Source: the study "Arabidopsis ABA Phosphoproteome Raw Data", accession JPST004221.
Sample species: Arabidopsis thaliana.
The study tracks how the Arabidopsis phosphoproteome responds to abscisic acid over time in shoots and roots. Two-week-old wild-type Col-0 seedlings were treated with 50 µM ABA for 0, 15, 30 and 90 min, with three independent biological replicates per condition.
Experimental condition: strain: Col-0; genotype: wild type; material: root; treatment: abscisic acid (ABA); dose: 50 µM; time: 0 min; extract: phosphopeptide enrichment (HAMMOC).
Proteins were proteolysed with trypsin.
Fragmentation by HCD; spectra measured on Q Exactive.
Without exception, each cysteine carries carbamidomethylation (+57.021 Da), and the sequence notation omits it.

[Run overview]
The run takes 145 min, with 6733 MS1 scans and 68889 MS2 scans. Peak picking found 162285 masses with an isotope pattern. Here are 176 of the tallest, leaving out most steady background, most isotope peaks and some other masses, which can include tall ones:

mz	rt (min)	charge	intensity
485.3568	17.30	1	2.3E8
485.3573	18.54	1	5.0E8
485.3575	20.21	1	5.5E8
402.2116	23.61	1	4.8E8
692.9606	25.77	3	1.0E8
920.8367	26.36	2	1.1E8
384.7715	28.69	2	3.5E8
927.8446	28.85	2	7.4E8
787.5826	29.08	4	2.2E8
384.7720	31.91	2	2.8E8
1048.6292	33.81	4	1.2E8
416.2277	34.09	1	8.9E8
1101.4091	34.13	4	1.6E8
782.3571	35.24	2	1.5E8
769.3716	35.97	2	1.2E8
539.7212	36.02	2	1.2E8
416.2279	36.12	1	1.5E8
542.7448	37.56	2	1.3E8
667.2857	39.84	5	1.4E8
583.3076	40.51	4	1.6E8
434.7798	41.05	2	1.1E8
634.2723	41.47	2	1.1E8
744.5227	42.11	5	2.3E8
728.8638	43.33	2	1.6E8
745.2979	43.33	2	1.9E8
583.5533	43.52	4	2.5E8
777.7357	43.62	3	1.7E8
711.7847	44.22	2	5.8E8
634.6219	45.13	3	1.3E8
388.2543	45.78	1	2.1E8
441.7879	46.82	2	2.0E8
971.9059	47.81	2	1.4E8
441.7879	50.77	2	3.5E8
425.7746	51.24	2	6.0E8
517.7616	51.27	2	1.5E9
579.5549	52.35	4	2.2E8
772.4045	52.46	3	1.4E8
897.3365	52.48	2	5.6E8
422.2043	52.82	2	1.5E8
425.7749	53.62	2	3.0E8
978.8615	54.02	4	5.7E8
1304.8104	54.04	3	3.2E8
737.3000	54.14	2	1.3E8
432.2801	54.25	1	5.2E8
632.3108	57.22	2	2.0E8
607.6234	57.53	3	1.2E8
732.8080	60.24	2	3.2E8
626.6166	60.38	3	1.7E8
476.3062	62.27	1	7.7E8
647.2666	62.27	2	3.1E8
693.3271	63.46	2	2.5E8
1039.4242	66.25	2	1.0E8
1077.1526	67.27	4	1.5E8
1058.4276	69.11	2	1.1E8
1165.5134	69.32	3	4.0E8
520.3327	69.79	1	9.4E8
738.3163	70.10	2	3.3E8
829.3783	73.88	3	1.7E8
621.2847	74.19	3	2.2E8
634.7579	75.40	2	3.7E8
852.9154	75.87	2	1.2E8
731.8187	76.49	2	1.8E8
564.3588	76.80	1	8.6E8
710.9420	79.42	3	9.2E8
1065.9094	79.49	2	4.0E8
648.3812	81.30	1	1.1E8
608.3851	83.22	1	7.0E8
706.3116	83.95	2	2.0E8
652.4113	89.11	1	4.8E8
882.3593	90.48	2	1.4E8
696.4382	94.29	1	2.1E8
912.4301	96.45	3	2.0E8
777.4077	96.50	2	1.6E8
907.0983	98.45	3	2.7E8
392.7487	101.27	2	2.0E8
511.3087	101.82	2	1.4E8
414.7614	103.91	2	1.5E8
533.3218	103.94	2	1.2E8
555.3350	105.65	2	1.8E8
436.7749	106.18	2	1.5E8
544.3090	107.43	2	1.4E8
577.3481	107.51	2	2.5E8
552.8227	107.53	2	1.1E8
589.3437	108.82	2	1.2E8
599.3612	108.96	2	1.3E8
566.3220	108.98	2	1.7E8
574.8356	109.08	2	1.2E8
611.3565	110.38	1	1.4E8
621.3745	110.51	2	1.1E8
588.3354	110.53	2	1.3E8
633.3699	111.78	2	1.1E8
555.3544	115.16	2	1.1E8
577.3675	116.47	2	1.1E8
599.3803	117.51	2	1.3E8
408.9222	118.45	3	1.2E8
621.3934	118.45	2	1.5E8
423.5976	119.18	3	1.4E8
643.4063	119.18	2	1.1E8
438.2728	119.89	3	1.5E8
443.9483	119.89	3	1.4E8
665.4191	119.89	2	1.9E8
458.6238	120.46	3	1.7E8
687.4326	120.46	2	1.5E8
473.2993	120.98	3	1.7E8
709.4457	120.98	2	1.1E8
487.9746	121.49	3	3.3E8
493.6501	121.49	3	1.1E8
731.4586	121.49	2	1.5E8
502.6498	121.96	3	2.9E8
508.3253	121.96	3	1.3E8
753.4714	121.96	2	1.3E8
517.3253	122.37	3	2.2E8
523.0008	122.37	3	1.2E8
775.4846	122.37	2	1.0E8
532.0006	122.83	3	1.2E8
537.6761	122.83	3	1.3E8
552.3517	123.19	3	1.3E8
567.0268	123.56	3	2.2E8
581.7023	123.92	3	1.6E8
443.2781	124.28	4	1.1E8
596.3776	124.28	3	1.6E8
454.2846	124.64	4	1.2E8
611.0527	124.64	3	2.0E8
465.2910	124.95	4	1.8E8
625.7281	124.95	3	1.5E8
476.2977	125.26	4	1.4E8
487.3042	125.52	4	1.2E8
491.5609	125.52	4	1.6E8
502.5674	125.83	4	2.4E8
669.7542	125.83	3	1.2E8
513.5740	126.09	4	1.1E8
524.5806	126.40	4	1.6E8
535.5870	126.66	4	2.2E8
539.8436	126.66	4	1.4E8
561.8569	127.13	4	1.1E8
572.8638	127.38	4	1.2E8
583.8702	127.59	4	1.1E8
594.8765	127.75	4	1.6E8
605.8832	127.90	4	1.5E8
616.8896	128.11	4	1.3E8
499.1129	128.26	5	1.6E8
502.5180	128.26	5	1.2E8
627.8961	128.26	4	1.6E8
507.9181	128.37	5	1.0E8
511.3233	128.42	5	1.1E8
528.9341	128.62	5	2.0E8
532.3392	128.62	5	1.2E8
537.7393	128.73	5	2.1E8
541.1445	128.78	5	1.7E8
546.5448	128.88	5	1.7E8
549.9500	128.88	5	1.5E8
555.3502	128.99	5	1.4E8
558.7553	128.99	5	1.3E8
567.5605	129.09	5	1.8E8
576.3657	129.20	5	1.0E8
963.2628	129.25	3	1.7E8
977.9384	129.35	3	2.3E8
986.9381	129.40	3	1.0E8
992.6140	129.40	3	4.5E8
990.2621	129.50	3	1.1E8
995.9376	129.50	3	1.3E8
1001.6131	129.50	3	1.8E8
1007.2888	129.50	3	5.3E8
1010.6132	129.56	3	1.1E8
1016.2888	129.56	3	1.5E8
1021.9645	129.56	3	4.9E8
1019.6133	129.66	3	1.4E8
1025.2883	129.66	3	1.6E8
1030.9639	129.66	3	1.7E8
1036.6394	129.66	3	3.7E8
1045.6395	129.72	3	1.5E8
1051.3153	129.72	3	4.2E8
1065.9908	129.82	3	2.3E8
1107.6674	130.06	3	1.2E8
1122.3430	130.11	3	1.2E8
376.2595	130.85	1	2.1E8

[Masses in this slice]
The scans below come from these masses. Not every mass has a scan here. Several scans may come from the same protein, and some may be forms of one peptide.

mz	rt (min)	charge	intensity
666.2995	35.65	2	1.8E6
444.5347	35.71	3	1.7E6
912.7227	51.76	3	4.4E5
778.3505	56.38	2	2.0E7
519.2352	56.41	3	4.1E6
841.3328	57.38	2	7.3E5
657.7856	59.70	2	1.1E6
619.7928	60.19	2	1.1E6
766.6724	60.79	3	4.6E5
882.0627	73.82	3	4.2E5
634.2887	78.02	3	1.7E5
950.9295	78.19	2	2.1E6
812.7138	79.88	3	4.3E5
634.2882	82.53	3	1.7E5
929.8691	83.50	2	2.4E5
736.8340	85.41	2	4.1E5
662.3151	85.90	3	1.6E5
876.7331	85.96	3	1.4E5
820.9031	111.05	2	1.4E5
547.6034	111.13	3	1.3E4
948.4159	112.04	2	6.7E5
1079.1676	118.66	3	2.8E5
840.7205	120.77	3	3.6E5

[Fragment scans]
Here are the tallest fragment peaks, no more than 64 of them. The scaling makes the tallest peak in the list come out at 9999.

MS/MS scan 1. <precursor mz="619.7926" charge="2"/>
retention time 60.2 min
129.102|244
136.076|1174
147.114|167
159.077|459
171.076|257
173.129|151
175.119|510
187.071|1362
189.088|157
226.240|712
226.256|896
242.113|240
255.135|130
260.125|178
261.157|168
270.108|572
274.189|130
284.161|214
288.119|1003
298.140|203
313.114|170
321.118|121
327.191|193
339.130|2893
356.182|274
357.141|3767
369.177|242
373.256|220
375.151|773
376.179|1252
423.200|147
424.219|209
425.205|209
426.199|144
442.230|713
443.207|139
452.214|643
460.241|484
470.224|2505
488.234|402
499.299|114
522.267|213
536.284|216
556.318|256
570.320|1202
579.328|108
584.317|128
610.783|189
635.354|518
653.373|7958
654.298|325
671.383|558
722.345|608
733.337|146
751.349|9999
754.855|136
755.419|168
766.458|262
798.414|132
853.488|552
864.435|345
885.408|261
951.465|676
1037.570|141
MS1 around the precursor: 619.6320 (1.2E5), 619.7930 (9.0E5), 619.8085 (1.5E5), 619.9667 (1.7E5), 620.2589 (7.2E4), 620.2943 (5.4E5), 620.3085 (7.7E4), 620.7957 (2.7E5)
Ranked matches:
1. DATSIPGGS[Phospho]VVR (prob. 99%)
Peak labels: 159.08 -> a2; 171.08 -> int TS-18; 175.12 -> y1; 187.07 -> b2; 189.09 -> int TS; 260.13 -> a3; 270.11 -> b3-18; 274.19 -> y2; 288.12 -> b3; 327.19 -> y7-98^2; 357.14 -> b4-18; 373.26 -> y3; 375.15 -> b4; 376.18 -> y7^2; 460.24 -> a5; 470.22 -> b5-18; 488.23 -> b5; 499.30 -> y5-98; 556.32 -> y6-98; 610.78 -> precursor-18^2; 653.37 -> y7-98; 654.30 -> y6; 733.34 -> y7-18; 751.35 -> y7; 766.46 -> y8-98; 853.49 -> y9-98; 864.44 -> y8; 951.47 -> y9

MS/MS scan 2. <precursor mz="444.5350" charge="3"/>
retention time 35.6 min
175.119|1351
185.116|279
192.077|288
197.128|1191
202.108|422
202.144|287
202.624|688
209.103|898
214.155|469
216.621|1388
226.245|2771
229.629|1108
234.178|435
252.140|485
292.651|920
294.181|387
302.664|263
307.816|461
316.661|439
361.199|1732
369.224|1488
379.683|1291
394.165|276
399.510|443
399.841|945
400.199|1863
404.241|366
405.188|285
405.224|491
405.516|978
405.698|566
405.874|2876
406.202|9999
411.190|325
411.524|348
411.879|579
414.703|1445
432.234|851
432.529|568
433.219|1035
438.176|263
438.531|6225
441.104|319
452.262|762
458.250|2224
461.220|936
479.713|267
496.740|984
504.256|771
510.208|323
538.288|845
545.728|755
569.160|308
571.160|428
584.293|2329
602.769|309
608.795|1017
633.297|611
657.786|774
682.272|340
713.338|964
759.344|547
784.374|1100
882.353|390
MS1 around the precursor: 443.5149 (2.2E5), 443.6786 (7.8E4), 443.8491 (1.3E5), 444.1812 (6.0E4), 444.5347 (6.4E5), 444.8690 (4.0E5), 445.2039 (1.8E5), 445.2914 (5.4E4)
Ranked matches:
1. QLAHAEGS[Phospho]PWR (prob. 99%)
Peak labels: 175.12 -> y1; 209.10 -> int AH; 214.16 -> a2; 216.62 -> b4-18^2; 229.63 -> y3^2; 252.14 -> b5-18^2; 292.65 -> y5-98^2; 316.66 -> b6-18^2; 361.20 -> y2; 411.88 -> precursor-98^3; 432.23 -> b4-18; 433.22 -> b4-17; 438.53 -> precursor-18^3; 458.25 -> y3; 461.22 -> y8-98^2; 496.74 -> y9-98^2; 504.26 -> b5-17; 510.21 -> y8^2; 545.73 -> y9^2; 584.29 -> y5-98; 633.30 -> b6-17; 682.27 -> y5; 713.34 -> y6-98; 784.37 -> y7-98; 882.35 -> y7

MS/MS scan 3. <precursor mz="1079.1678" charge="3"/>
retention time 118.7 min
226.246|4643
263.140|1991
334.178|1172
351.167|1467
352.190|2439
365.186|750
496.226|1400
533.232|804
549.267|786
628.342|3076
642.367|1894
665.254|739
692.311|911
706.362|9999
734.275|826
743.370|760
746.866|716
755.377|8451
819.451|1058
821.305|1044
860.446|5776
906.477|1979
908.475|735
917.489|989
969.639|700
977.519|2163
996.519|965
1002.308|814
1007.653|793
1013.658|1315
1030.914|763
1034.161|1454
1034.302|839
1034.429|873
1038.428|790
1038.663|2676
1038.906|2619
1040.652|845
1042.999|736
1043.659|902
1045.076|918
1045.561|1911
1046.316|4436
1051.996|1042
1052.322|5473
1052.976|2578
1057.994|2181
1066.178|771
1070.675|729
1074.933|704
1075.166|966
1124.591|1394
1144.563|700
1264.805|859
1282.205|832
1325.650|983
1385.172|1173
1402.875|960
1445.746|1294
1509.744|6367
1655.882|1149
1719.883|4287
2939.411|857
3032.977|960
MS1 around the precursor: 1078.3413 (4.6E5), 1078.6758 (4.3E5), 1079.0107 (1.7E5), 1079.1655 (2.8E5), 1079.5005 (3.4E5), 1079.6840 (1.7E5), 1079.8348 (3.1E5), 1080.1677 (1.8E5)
Ranked matches:
1. [Acetyl]-AVSS[Phospho]PTSSSSSSESLPLPSSNFASLPIMAM[Oxidation]K (prob. 80%)
2. [Acetyl]-AVS[Phospho]SPTSSSSSSESLPLPSSNFASLPIMAM[Oxidation]K (prob. 5%)
3. something else (prob. 15%)
Peak labels (top candidate): 365.19 -> y3; 496.23 -> y4; 533.23 -> int PSSNF; 642.37 -> y6-64; 665.25 -> b6; 706.36 -> y6; 734.28 -> b7-18; 746.87 -> y14-17^2; 755.38 -> y14^2; 819.45 -> y7; 821.31 -> b8-18; 860.45 -> y16^2; 906.48 -> y8; 908.48 -> y17-17^2; 977.52 -> y9; 1124.59 -> y10; 1325.65 -> y12; 1385.17 -> y27^2; 1445.75 -> y14-64; 1509.74 -> y14; 1655.88 -> y16-64; 1719.88 -> y16

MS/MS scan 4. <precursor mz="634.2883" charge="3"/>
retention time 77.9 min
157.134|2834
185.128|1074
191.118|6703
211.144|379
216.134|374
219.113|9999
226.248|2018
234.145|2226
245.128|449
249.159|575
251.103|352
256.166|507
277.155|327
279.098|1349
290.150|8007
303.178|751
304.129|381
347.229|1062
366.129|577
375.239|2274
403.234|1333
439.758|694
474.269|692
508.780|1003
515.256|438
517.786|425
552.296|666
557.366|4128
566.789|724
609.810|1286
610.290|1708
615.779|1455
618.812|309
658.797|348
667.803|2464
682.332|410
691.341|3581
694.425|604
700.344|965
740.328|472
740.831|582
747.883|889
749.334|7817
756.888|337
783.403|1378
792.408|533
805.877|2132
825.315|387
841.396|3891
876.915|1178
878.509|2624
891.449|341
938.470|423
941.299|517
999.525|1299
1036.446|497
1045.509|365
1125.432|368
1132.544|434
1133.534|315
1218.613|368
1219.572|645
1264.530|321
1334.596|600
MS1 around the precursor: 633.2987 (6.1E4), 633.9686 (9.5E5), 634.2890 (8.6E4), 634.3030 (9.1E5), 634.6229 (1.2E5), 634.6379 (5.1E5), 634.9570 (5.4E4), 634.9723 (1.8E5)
Ranked matches:
1. SSFVSYPPPGSIS[Phospho]PDQR (prob. 70%)
2. SSFVSYPPPGS[Phospho]ISPDQR (prob. 20%)
Peak labels (top candidate): 303.18 -> y2; 304.13 -> b3-18; 515.26 -> y4; 566.79 -> y11-98^2; 615.78 -> y11^2; 740.83 -> y13^2; 938.47 -> y9-98; 1036.45 -> y9

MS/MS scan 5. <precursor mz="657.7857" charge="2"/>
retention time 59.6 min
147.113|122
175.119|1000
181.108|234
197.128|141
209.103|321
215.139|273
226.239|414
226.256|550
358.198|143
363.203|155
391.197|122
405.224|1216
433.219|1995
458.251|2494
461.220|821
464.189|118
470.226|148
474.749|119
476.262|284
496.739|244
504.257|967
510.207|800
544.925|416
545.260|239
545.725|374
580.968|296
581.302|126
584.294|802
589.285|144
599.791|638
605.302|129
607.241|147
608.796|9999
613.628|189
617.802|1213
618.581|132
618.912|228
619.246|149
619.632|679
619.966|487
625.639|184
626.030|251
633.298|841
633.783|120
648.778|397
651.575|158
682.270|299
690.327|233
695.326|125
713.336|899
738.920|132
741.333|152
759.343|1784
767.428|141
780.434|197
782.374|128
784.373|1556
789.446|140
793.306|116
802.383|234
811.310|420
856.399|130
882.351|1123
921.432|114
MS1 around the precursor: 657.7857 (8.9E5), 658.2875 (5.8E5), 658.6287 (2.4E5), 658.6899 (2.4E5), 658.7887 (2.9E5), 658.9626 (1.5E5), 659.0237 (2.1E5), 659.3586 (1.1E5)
Compared with scan 2, this peptide measures about 17.03 Da lighter. The peaks in common include that scan's y1, y3, y5, y7, y8^2 and y9^2.
Ranked matches:
1. [Gln->pyro-Glu]-QLAHAEGS[Phospho]PWR (prob. 99%)
Peak labels: 175.12 -> y1; 181.11 -> int AH-28; 197.13 -> a2; 209.10 -> int AH; 405.22 -> a4; 433.22 -> b4; 458.25 -> y3; 461.22 -> y8-98^2; 476.26 -> a5; 496.74 -> y9-98^2; 504.26 -> b5; 510.21 -> y8^2; 545.73 -> y9^2; 584.29 -> y5-98; 605.30 -> a6; 607.24 -> y4-18; 608.80 -> precursor-98^2; 633.30 -> b6; 648.78 -> precursor-18^2; 682.27 -> y5; 713.34 -> y6-98; 759.34 -> b8-98; 784.37 -> y7-98; 793.31 -> y6-18; 811.31 -> y6; 856.40 -> b9-98; 882.35 -> y7; 921.43 -> y8-98

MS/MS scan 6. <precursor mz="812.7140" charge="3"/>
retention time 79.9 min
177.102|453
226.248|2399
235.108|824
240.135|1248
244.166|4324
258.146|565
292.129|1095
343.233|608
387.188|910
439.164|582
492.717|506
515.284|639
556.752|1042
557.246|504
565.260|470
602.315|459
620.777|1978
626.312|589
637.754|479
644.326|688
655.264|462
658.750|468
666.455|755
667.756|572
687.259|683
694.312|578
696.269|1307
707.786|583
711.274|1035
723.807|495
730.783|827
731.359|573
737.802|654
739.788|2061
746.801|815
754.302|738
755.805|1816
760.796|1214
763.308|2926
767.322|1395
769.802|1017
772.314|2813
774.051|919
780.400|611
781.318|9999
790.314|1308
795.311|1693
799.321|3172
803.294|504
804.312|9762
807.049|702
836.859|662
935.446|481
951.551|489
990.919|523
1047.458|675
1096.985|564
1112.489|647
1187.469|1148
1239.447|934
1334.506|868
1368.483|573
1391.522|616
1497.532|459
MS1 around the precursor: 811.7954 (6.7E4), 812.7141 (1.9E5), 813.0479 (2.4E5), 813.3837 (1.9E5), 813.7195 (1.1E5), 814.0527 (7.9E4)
Ranked matches:
1. [Gln->pyro-Glu]-QLHQDHNQQQFSS[Phospho]EPILVPK (prob. 50%)
2. [Gln->pyro-Glu]-QLHQDHNQQQFS[Phospho]SEPILVPK (prob. 40%)
Peak labels (top candidate): 244.17 -> y2; 343.23 -> y3; 492.72 -> b8^2; 556.75 -> b9^2; 620.78 -> b10^2; 666.46 -> y6; 694.31 -> b11^2; 807.05 -> precursor-17^3; 836.86 -> b14-98^2; 951.55 -> y9-98; 990.92 -> b16^2; 1047.46 -> b17^2; 1096.99 -> b18^2; 1112.49 -> b9

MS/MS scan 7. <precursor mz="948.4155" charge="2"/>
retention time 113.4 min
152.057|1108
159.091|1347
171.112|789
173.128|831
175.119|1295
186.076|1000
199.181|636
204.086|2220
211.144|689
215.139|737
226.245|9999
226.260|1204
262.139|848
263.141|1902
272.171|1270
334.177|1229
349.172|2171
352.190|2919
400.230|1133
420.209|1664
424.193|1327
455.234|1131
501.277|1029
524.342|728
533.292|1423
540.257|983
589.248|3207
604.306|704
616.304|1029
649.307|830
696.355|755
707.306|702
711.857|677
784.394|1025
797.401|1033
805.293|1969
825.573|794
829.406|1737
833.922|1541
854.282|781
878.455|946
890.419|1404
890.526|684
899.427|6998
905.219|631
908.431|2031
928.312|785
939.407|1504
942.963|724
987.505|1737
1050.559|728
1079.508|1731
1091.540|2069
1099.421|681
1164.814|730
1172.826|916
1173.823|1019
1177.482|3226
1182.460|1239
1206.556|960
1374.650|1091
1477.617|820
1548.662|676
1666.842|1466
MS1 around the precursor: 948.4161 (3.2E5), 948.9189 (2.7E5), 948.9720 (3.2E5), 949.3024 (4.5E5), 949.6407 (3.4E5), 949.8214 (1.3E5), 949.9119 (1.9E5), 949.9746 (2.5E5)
Ranked matches:
1. [Gln->pyro-Glu]-QRSS[Phospho]PADFFTYLASDK (prob. 90%)
2. [Gln->pyro-Glu]-QRS[Phospho]SPADFFTYLASDK (prob. 10%)
Peak labels (top candidate): 262.14 -> y2; 349.17 -> y3; 420.21 -> y4; 424.19 -> b4-98; 533.29 -> y5; 696.36 -> y6; 707.31 -> b7-98; 797.40 -> y7; 805.29 -> b7; 899.43 -> precursor-98^2; 939.41 -> precursor-18^2; 1091.54 -> y9; 1099.42 -> b9; 1182.46 -> b10-18; 1206.56 -> y10; 1374.65 -> y12

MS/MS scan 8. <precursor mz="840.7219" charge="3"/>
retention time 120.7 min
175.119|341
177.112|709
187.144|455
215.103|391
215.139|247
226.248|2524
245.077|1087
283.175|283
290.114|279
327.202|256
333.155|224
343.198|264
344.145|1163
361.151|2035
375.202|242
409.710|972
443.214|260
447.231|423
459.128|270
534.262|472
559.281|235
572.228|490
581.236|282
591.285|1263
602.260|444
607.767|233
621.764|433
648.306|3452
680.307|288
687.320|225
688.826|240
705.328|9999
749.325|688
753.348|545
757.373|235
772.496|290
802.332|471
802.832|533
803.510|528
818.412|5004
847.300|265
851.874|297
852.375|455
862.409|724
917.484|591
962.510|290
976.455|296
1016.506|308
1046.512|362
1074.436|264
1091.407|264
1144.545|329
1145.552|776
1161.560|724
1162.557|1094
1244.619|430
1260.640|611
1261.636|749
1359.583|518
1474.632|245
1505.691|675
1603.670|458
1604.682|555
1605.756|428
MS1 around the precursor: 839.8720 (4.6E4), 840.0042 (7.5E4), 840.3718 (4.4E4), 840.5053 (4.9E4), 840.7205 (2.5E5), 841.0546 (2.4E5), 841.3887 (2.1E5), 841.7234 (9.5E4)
Ranked matches:
1. YGS[Phospho]APGSFLNSVVDEVIGGGSSNAR (prob. 95%)
2. YGSAPGS[Phospho]FLNSVVDEVIGGGSSNAR (prob. 5%)
Peak labels (top candidate): 175.12 -> y1; 215.10 -> int VD; 245.08 -> int DE; 290.11 -> b3-98; 327.20 -> int VIGG; 344.15 -> int VDE; 361.15 -> b4-98; 375.20 -> int FLN; 409.71 -> y9^2; 443.21 -> int VVDE; 447.23 -> y4; 459.13 -> b4; 534.26 -> y5; 591.29 -> y6; 602.26 -> b7-98; 648.31 -> y7; 687.32 -> y8-18; 705.33 -> y8; 749.33 -> b8-98; 818.41 -> y9; 847.30 -> b8; 862.41 -> b9-98; 917.48 -> y10; 976.46 -> b10-98; 1046.51 -> y11; 1074.44 -> b10; 1161.56 -> y12; 1162.56 -> b12-98; 1261.64 -> b13-98; 1474.63 -> b14; 1505.69 -> b15-98; 1603.67 -> b15; 1604.68 -> b15 M+1

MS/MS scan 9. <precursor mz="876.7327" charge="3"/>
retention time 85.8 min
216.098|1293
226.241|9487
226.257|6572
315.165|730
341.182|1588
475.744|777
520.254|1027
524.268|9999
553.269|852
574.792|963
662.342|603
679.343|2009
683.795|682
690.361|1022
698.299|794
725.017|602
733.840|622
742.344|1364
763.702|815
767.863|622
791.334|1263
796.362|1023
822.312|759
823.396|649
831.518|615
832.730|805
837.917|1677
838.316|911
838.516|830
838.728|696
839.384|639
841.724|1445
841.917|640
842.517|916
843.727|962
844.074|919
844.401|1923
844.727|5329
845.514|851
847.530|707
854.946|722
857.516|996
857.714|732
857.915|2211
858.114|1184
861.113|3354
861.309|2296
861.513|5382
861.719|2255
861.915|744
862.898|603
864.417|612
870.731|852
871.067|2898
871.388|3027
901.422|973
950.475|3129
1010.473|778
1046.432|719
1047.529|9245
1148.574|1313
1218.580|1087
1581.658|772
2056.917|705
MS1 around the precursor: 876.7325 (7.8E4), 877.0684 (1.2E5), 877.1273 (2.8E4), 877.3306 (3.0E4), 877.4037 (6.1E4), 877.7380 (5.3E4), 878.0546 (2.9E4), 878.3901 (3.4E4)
Ranked matches:
1. LSAS[Phospho]PGPSPSNQYNTPPYGIGNMAK (prob. 55%)
2. LSASPGPS[Phospho]PSNQYNTPPYGIGNMAK (prob. 20%)
3. LS[Phospho]ASPGPSPSNQYNTPPYGIGNMAK (prob. 10%)
4. something else (prob. 15%)
Peak labels (top candidate): 341.18 -> b4-98; 475.74 -> y9^2; 520.25 -> y5; 524.27 -> y10^2; 574.79 -> y11^2; 679.34 -> b8-98; 690.36 -> y7; 844.07 -> precursor-98^3; 844.40 -> precursor-98^3 M+1; 870.73 -> precursor-18^3; 950.48 -> y9; 1047.53 -> y10; 1148.57 -> y11; 1581.66 -> b15

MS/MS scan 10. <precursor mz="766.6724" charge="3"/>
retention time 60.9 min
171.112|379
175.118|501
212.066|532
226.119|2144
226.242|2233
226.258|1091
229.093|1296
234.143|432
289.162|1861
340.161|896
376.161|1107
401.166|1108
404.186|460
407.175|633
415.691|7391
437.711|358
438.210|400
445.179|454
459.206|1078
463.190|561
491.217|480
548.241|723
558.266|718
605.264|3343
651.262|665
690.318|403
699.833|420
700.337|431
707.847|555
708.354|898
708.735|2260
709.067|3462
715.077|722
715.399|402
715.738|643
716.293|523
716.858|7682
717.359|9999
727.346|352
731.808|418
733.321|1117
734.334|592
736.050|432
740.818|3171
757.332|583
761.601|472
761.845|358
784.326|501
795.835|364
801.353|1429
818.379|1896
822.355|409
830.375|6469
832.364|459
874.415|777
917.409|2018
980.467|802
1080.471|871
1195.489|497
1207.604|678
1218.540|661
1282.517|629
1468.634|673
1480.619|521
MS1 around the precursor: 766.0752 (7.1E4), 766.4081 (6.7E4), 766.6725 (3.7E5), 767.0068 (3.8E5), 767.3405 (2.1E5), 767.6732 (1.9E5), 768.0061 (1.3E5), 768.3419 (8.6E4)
Ranked matches:
1. NNFSLNQPTSDYSPQGGSN[Deamidated]GGR (prob. 99%)
Peak labels: 175.12 -> y1; 212.07 -> b2-17; 226.12 -> int QP; 229.09 -> b2; 289.16 -> y3; 340.16 -> int NQP; 376.16 -> b3; 401.17 -> int PTSD; 404.19 -> y4; 407.18 -> y9-17^2; 415.69 -> y9^2; 445.18 -> b4-18; 459.21 -> y10^2; 463.19 -> b4; 491.22 -> y5; 548.24 -> y6; 558.27 -> b5-18; 605.26 -> y7; 651.26 -> int PTSDYS; 690.32 -> b6; 716.29 -> y8-17; 731.81 -> y15-18^2; 733.32 -> y8; 740.82 -> y15^2; 795.84 -> y16-18^2; 801.35 -> b7-17; 818.38 -> b7; 830.38 -> y9; 917.41 -> y10; 1080.47 -> y11; 1195.49 -> y12; 1218.54 -> b11; 1282.52 -> y13; 1468.63 -> b13; 1480.62 -> y15

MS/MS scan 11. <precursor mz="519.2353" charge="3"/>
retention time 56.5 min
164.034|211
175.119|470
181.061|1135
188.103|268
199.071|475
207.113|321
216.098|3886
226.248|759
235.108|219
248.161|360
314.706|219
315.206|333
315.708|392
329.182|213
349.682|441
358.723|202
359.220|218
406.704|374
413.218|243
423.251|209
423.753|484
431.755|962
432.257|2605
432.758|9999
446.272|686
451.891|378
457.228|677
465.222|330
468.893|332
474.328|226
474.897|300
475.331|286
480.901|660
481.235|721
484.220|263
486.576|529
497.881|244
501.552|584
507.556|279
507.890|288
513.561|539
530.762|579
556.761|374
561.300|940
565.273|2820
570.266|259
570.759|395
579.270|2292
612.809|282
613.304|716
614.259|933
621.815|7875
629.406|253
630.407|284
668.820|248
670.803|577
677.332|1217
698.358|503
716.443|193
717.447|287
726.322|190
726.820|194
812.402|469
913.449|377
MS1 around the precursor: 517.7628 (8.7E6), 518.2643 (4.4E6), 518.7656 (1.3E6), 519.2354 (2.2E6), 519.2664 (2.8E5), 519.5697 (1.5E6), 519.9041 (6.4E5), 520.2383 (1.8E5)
Ranked matches:
1. SQLS[Phospho]FTNHDSLAR (prob. 99%)
Peak labels: 175.12 -> y1; 188.10 -> a2; 199.07 -> b2-17; 216.10 -> b2; 329.18 -> b3; 349.68 -> y6^2; 406.70 -> y7^2; 446.27 -> y4; 457.23 -> y8^2; 486.58 -> precursor-98^3; 513.56 -> precursor-17^3; 530.76 -> y9^2; 561.30 -> y5; 565.27 -> y10-98^2; 614.26 -> y10^2; 621.82 -> y11-98^2; 670.80 -> y11^2; 698.36 -> y6; 726.32 -> y12-17^2; 726.82 -> y12-17^2 M+1; 812.40 -> y7; 913.45 -> y8

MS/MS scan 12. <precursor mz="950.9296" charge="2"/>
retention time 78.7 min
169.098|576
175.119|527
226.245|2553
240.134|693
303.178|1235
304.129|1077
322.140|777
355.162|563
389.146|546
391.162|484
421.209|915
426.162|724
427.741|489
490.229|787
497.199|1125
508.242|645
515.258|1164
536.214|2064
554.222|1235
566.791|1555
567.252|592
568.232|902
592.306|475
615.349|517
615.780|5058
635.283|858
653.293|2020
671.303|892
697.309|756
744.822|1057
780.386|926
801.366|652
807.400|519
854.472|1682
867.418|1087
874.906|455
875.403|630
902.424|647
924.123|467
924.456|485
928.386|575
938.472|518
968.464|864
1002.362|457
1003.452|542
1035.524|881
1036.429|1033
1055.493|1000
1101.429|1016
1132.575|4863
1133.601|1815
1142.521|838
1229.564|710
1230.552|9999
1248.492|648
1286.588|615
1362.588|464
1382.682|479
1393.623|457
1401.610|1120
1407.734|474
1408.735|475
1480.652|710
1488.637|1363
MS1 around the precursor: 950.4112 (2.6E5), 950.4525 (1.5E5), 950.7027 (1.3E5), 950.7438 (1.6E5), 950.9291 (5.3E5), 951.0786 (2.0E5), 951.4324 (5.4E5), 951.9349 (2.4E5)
Ranked matches:
1. SSFVSYPPPGSIS[Phospho]PDQR (prob. 85%)
2. SSFVSYPPPGS[Phospho]ISPDQR (prob. 15%)
Peak labels (top candidate): 175.12 -> y1; 303.18 -> y2; 304.13 -> b3-18; 322.14 -> b3; 421.21 -> b4; 490.23 -> b5-18; 508.24 -> b5; 515.26 -> y4; 566.79 -> y11-98^2; 567.25 -> y10^2; 615.78 -> y11^2; 653.29 -> b6-18; 671.30 -> b6; 697.31 -> y12^2; 938.47 -> y9-98; 1035.52 -> y10-98; 1132.58 -> y11-98; 1230.55 -> y11; 1382.68 -> y13-98; 1393.62 -> y12; 1480.65 -> y13

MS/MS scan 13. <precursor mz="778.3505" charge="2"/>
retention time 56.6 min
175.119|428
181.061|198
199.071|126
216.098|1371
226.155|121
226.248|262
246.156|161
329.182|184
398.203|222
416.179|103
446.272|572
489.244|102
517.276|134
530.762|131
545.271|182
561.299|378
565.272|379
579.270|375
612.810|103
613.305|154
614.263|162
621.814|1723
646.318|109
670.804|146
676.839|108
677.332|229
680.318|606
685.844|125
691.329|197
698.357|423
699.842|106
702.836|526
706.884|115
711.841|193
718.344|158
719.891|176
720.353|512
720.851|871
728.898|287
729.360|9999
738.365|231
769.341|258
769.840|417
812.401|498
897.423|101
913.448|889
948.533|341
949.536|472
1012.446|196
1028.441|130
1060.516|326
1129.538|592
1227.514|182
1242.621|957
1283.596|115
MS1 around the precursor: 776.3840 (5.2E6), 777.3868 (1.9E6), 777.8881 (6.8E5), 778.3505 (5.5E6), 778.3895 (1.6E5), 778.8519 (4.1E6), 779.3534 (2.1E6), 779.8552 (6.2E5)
The same neutral mass as scan 11, at another charge and at about the same time. Shared peaks include that scan's y4, y5, y6, y7, y8, y9^2, y10^2 and y11^2.
Ranked matches:
1. SQLS[Phospho]FTNHDSLAR (prob. 99%)
Peak labels: 175.12 -> y1; 199.07 -> b2-17; 216.10 -> b2; 246.16 -> y2; 329.18 -> b3; 398.20 -> b4-98; 446.27 -> y4; 530.76 -> y9^2; 545.27 -> b5-98; 561.30 -> y5; 565.27 -> y10-98^2; 614.26 -> y10^2; 621.81 -> y11-98^2; 646.32 -> b6-98; 670.80 -> y11^2; 685.84 -> y12-98^2; 698.36 -> y6; 729.36 -> precursor-98^2; 769.34 -> precursor-18^2; 769.84 -> precursor-17^2; 812.40 -> y7; 897.42 -> b8-98; 913.45 -> y8; 1012.45 -> b9-98; 1060.52 -> y9; 1129.54 -> y10-98; 1227.51 -> y10; 1242.62 -> y11-98; 1283.60 -> b12-98

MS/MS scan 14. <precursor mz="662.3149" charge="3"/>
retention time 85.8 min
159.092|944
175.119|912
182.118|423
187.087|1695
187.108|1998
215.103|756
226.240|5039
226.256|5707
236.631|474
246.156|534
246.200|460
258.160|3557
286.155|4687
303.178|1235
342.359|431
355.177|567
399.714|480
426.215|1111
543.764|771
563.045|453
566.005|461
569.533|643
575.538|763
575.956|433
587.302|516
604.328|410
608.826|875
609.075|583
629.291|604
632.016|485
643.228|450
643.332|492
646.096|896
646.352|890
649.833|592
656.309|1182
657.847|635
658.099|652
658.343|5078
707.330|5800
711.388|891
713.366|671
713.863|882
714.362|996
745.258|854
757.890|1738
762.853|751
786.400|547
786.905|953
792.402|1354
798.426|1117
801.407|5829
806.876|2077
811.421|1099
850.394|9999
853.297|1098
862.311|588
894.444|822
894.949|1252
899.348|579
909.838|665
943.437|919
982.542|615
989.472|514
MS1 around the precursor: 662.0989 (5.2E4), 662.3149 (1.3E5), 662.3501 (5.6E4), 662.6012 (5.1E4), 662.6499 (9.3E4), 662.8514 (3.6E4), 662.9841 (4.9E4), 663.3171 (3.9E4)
Ranked matches:
1. VWSAQPFS[Phospho]SLDRVEQR (prob. 45%)
2. VWSAQPFSS[Phospho]LDRVEQR (prob. 45%)
Peak labels (top candidate): 159.09 -> imm. W; 175.12 -> y1; 258.16 -> a2; 286.16 -> b2; 303.18 -> y2; 355.18 -> b3-18; 426.22 -> b4-18; 629.29 -> y15^3; 656.31 -> precursor-18^3; 658.34 -> y11-98^2; 707.33 -> y11^2; 757.89 -> y13-98^2; 762.85 -> y12-17^2; 801.41 -> y14-98^2; 806.88 -> y13^2; 850.39 -> y14^2; 894.44 -> y15-98^2; 894.95 -> y15-98^2 M+1; 943.44 -> y15^2

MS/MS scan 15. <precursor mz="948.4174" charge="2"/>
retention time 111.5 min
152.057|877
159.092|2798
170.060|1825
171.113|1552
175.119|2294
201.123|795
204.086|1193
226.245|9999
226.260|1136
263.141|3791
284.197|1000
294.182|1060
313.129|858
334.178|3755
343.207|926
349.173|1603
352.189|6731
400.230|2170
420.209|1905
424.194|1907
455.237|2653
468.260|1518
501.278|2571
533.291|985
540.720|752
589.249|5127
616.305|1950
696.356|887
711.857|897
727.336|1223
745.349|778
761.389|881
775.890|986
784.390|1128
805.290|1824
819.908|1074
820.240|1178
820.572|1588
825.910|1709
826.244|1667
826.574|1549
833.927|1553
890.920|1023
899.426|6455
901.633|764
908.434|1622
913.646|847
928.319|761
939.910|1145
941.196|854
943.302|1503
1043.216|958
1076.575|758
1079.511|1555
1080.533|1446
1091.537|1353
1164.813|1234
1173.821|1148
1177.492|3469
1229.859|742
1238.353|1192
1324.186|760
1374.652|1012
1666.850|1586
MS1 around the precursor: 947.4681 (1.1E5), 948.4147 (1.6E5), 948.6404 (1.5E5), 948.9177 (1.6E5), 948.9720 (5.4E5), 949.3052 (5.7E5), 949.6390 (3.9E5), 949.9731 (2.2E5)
The same precursor as scan 7, but 2 min earlier. The peaks in common include scan 7's b7, y3, y4, y5, y6, y9 and y12.
Ranked matches:
1. [Gln->pyro-Glu]-QRSS[Phospho]PADFFTYLASDK (prob. 75%)
2. [Gln->pyro-Glu]-QRS[Phospho]SPADFFTYLASDK (prob. 10%)
Peak labels (top candidate): 349.17 -> y3; 420.21 -> y4; 424.19 -> b4-98; 533.29 -> y5; 696.36 -> y6; 805.29 -> b7; 899.43 -> precursor-98^2; 939.91 -> precursor-17^2; 1091.54 -> y9; 1374.65 -> y12

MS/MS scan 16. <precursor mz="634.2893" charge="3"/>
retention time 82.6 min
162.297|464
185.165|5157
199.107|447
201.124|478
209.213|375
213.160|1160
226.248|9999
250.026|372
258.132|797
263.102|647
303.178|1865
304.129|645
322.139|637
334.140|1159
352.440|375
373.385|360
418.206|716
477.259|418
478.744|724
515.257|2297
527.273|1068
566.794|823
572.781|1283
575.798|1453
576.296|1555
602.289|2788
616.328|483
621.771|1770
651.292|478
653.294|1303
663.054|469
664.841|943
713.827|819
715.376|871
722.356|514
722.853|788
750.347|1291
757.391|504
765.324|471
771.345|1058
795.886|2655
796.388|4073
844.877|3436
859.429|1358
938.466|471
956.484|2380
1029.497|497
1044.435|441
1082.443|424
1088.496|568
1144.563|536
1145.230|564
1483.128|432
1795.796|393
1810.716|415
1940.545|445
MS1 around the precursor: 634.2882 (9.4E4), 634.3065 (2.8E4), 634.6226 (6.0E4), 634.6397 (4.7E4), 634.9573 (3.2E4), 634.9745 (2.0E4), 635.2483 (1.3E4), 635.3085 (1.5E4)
Same neutral mass as scan 12, in a different charge state, but 4 min later. A modification may sit on another residue here, which would move the fragments between the two sites. Recurring here: scan 12's b3, y2 and y4.
Ranked matches:
1. SSFVS[Phospho]YPPPGSISPDQR (prob. 85%)
2. S[Phospho]SFVSYPPPGSISPDQR (prob. 5%)
Peak labels (top candidate): 258.13 -> y4^2; 303.18 -> y2; 304.13 -> b3-18; 322.14 -> b3; 418.21 -> y3; 478.74 -> y9^2; 515.26 -> y4; 527.27 -> y10^2; 566.79 -> y11-18^2; 575.80 -> y11^2; 576.30 -> y11^2 M+1; 602.29 -> y5; 653.29 -> b6-98; 715.38 -> y6; 750.35 -> b7-98; 859.43 -> y8; 938.47 -> y9-18; 956.48 -> y9; 1088.50 -> b11-98; 1795.80 -> y16-18

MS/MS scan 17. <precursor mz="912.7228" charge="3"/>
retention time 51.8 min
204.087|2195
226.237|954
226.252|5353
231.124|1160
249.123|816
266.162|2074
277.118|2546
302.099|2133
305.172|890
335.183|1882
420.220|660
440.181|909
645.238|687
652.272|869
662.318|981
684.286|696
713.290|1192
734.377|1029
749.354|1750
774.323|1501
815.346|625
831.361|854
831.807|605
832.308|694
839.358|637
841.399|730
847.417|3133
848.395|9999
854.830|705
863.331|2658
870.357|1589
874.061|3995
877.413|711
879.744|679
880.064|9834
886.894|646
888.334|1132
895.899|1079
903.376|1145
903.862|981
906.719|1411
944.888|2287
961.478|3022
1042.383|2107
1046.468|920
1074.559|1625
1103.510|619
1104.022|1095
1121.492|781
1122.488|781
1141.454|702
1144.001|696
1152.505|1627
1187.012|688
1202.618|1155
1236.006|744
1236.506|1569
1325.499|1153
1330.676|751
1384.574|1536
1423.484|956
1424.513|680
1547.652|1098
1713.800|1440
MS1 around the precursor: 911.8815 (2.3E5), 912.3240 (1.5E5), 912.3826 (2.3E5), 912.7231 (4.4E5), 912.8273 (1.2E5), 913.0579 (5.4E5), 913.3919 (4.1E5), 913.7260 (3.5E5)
Ranked matches:
1. KHS[Phospho]PDSGSS[Phospho]PEHQQLLPVTECSR (prob. 65%)
2. KHS[Phospho]PDSGS[Phospho]SPEHQQLLPVTECSR (prob. 15%)
3. KHS[Phospho]PDS[Phospho]GSSPEHQQLLPVTECSR (prob. 15%)
Peak labels (top candidate): 266.16 -> b2; 335.18 -> b3-98; 645.24 -> b5; 652.27 -> y5; 734.38 -> y12^2; 831.36 -> y7-17; 831.81 -> b14^2; 832.31 -> b14^2 M+1; 839.36 -> b15-98^2; 847.42 -> y14^2; 848.40 -> y7; 880.06 -> precursor-98^3; 888.33 -> b15^2; 895.90 -> b16-98^2; 906.72 -> precursor-18^3; 944.89 -> b16^2; 961.48 -> y8; 1042.38 -> b10-98; 1046.47 -> y18^2; 1074.56 -> y9; 1103.51 -> y20-98^2; 1144.00 -> y20-17^2; 1152.51 -> y20^2; 1187.01 -> y21-98^2; 1202.62 -> y10; 1236.01 -> y21^2; 1236.51 -> y21^2 M+1; 1330.68 -> y11

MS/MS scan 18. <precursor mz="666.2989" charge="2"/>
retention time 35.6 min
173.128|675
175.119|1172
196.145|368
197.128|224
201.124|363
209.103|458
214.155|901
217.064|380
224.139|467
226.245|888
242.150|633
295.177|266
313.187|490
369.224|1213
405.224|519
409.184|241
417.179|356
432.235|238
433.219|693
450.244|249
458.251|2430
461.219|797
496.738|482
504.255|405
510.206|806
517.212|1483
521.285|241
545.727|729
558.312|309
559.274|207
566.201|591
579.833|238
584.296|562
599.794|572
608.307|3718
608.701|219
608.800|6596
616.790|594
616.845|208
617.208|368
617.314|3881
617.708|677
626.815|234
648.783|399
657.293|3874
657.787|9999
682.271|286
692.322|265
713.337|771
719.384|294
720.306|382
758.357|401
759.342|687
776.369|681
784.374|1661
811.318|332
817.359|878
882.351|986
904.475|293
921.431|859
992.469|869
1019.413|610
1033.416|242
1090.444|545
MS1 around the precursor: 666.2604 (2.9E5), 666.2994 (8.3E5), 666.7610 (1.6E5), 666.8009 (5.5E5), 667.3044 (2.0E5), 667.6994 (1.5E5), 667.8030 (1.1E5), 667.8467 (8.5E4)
Same neutral mass as scan 2, at another charge and at about the same time. Shared peaks include scan 2's y1, y3, y5, y7, y8^2 and y9^2.
Ranked matches:
1. QLAHAEGS[Phospho]PWR (prob. 99%)
Peak labels: 175.12 -> y1; 209.10 -> int AH; 214.16 -> a2; 224.14 -> b2-18; 242.15 -> b2; 295.18 -> b3-18; 313.19 -> b3; 409.18 -> int AHAE; 432.24 -> b4-18; 433.22 -> b4-17; 450.24 -> b4; 458.25 -> y3; 461.22 -> y8-98^2; 496.74 -> y9-98^2; 504.26 -> b5-17; 510.21 -> y8^2; 521.29 -> b5; 545.73 -> y9^2; 584.30 -> y5-98; 617.31 -> precursor-98^2; 657.29 -> precursor-18^2; 657.79 -> precursor-17^2; 682.27 -> y5; 713.34 -> y6-98; 776.37 -> b8-98; 784.37 -> y7-98; 811.32 -> y6; 882.35 -> y7; 921.43 -> y8-98; 992.47 -> y9-98; 1019.41 -> y8; 1090.44 -> y9

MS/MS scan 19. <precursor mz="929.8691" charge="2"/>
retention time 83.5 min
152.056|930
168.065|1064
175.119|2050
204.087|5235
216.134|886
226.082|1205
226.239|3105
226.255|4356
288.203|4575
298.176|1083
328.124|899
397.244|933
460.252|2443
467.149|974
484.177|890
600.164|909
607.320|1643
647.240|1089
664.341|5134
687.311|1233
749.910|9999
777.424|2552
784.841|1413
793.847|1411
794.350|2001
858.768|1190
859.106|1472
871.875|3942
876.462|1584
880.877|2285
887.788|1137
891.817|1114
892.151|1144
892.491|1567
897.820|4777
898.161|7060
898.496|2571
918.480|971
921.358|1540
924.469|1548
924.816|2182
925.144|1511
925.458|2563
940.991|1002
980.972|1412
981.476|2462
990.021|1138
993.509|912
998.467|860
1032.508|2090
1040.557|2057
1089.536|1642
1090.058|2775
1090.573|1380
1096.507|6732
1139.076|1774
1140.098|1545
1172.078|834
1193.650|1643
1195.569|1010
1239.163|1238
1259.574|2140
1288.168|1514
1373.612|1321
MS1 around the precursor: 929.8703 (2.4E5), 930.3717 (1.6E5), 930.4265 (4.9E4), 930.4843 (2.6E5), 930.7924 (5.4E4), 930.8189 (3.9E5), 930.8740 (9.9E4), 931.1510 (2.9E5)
Ranked matches:
1. SSSS[Phospho]GNYDGM[Oxidation]LGFGDLR (prob. 50%)
2. SSS[Phospho]SGNYDGM[Oxidation]LGFGDLR (prob. 35%)
3. SS[Phospho]SSGNYDGM[Oxidation]LGFGDLR (prob. 5%)
4. S[Phospho]SSSGNYDGM[Oxidation]LGFGDLR (prob. 5%)
Peak labels (top candidate): 175.12 -> y1; 288.20 -> y2; 460.25 -> y4; 600.16 -> b6; 607.32 -> y5; 664.34 -> y6; 687.31 -> y12^2; 777.42 -> y7; 793.85 -> y15-98^2; 794.35 -> y15-98^2 M+1; 880.88 -> precursor-98^2; 921.36 -> precursor-17^2; 924.47 -> y8; 981.48 -> y9; 1032.51 -> y10-64; 1096.51 -> y10; 1195.57 -> y11-64; 1259.57 -> y11; 1373.61 -> y12

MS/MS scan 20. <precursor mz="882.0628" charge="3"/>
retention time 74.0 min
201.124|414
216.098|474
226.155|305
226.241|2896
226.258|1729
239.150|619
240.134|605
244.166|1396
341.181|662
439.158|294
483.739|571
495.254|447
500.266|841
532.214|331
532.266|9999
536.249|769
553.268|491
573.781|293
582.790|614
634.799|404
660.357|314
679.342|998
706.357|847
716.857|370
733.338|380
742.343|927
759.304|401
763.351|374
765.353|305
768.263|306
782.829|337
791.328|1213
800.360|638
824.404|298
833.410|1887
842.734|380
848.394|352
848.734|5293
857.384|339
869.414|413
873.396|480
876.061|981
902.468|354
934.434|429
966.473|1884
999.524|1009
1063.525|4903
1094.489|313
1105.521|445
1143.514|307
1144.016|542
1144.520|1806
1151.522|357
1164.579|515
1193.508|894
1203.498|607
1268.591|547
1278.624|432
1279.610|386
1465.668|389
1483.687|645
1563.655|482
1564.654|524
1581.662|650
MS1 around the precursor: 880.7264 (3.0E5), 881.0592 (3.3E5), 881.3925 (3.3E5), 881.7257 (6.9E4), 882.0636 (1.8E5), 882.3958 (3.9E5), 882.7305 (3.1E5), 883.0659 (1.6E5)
Ranked matches:
1. LSAS[Phospho]PGPSPSNQYNTPPYGIGNM[Oxidation]AK (prob. 95%)
Peak labels: 201.12 -> b2; 216.10 -> int NT; 244.17 -> a3; 341.18 -> b4-98; 439.16 -> b4; 483.74 -> y9^2; 495.25 -> b6-98; 500.27 -> y10-64^2; 532.27 -> y10^2; 536.25 -> y5; 573.78 -> y11-18^2; 582.79 -> y11^2; 679.34 -> b8-98; 706.36 -> y7; 759.30 -> b8-18; 869.41 -> y8; 876.06 -> precursor-18^3; 902.47 -> y9-64; 934.43 -> y17^2; 966.47 -> y9; 999.52 -> y10-64; 1063.53 -> y10; 1105.52 -> b12-98; 1164.58 -> y11; 1203.50 -> b12; 1268.59 -> b13-98; 1278.62 -> y12; 1483.69 -> b15-98; 1563.66 -> b15-18; 1564.65 -> b15-18 M+1; 1581.66 -> b15

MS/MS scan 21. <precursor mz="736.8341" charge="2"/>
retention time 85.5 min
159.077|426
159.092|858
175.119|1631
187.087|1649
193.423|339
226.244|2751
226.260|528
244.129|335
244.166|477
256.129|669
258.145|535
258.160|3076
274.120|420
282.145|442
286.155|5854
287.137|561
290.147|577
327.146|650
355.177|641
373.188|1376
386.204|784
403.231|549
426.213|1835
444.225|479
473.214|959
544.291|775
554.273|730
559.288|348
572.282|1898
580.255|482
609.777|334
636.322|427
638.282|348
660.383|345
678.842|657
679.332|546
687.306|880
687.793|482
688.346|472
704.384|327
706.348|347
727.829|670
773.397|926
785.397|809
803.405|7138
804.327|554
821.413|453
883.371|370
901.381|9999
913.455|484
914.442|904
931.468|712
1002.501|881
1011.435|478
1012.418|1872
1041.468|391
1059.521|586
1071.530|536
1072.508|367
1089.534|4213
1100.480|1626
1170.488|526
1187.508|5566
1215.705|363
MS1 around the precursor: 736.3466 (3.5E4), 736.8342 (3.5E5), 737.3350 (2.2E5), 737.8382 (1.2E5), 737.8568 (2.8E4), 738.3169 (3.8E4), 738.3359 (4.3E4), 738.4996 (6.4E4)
Ranked matches:
1. VWSAQPFSS[Phospho]LDR (prob. 55%)
2. VWSAQPFS[Phospho]SLDR (prob. 40%)
Peak labels (top candidate): 159.08 -> int SA; 159.09 -> imm. W; 175.12 -> y1; 258.16 -> a2; 274.12 -> int WS; 286.16 -> b2; 287.14 -> int SAQ; 290.15 -> y2; 355.18 -> b3-18; 373.19 -> b3; 386.20 -> y3-17; 403.23 -> y3; 426.21 -> b4-18; 444.23 -> b4; 473.21 -> int WSAQ; 544.29 -> a5; 554.27 -> b5-18; 559.29 -> y5-98; 572.28 -> b5; 687.31 -> y11^2; 706.35 -> y6-98; 727.83 -> precursor-18^2; 803.41 -> y7-98; 804.33 -> y6; 883.37 -> y7-18; 901.38 -> y7; 931.47 -> y8-98; 1002.50 -> y9-98; 1011.44 -> y8-18; 1012.42 -> y8-17; 1089.53 -> y10-98; 1100.48 -> y9; 1170.49 -> y10-17; 1187.51 -> y10

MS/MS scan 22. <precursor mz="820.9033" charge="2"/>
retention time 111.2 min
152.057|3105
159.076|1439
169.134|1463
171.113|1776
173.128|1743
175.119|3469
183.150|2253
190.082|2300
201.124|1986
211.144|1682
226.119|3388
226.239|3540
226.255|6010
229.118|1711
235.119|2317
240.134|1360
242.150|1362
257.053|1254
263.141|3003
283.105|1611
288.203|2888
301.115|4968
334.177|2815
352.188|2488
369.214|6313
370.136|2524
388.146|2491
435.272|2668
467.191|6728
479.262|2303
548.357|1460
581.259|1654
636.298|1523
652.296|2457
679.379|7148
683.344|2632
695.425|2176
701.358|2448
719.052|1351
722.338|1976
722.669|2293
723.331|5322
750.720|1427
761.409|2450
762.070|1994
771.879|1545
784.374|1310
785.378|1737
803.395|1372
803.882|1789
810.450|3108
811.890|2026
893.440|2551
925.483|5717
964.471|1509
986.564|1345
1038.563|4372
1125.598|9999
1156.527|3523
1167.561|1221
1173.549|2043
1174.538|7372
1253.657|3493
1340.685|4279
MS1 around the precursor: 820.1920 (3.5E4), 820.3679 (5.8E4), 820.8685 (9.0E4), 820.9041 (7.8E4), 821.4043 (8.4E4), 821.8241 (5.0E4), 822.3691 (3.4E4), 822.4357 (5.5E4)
Ranked matches:
1. N[Deamidated]GQSQSLDDFLFLR (prob. 98%)
Peak labels: 175.12 -> y1; 283.11 -> b3-18; 288.20 -> y2; 301.12 -> b3; 370.14 -> b4-18; 388.15 -> b4; 435.27 -> y3; 548.36 -> y4; 695.43 -> y5; 810.45 -> y6; 811.89 -> precursor-18^2; 925.48 -> y7; 1038.56 -> y8; 1125.60 -> y9; 1253.66 -> y10; 1340.69 -> y11

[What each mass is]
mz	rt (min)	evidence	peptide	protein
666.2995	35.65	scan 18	QLAHAEGS[Phospho]PWR	OCEL domain-containing protein (Q9LU30)
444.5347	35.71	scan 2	QLAHAEGS[Phospho]PWR	OCEL domain-containing protein (Q9LU30)
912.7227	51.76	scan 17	KHS[Phospho]PDSGSS[Phospho]PEHQQLLPVTECSR (site uncertain)	OCEL domain-containing protein (Q9LU30)
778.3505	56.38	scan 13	SQLS[Phospho]FTNHDSLAR	BHLH128
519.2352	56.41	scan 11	SQLS[Phospho]FTNHDSLAR	BHLH128
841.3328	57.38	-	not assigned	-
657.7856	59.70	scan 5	[Gln->pyro-Glu]-QLAHAEGS[Phospho]PWR	OCEL domain-containing protein (Q9LU30)
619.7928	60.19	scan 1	DATSIPGGS[Phospho]VVR	OCEL domain-containing protein (Q9LU30)
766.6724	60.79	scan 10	NNFSLNQPTSDYSPQGGSN[Deamidated]GGR	BHLH128
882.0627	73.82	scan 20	LSAS[Phospho]PGPSPSNQYNTPPYGIGNM[Oxidation]AK	OCEL domain-containing protein (Q9LU30)
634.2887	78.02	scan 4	SSFVSYPPPGSIS[Phospho]PDQR (site uncertain)	PAT1
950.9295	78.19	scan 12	SSFVSYPPPGSIS[Phospho]PDQR (site uncertain)	PAT1
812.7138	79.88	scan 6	[Gln->pyro-Glu]-QLHQDHNQQQFSS[Phospho]EPILVPK (site uncertain)	PAT1
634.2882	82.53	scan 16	SSFVS[Phospho]YPPPGSISPDQR (site uncertain)	PAT1
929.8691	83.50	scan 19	SSSS[Phospho]GNYDGM[Oxidation]LGFGDLR (site uncertain)	PAT1
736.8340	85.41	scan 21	VWSAQPFSS[Phospho]LDR (site uncertain)	PAT1
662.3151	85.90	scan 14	VWSAQPFS[Phospho]SLDRVEQR (site uncertain)	PAT1
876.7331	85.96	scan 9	LSAS[Phospho]PGPSPSNQYNTPPYGIGNMAK (site uncertain)	OCEL domain-containing protein (Q9LU30)
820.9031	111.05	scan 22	N[Deamidated]GQSQSLDDFLFLR	PAT1
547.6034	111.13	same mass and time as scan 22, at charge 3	N[Deamidated]GQSQSLDDFLFLR	PAT1
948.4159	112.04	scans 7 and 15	[Gln->pyro-Glu]-QRSS[Phospho]PADFFTYLASDK (site uncertain)	BHLH128
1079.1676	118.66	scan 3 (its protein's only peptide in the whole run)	[Acetyl]-AVSS[Phospho]PTSSSSSSESLPLPSSNFASLPIMAM[Oxidation]K (site uncertain)	At2g47680 (rests on one peptide)
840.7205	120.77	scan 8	YGS[Phospho]APGSFLNSVVDEVIGGGSSNAR (site uncertain)	BHLH128

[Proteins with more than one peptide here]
- Scans 1, 2, 5, 9, 17, 18 and 20: 4 peptides of OCEL domain-containing protein (Q9LU30). These scans cover residues 316-326, 369-393, 503-525 and 1149-1160 of its 1261 residues.
- Scans 4, 6, 12, 14, 16, 19, 21 and 22: 6 peptides of Protein PAT1 homolog (PAT1, Q0WPK4). These scans cover residues 147-162, 176-212, 340-356 and 566-579 of its 793 residues.
- Scans 7, 8, 10, 11, 13 and 15: 4 peptides of Transcription factor bHLH128 (BHLH128, Q8H102). These scans cover residues 26-50, 142-179 and 186-198 of its 362 residues.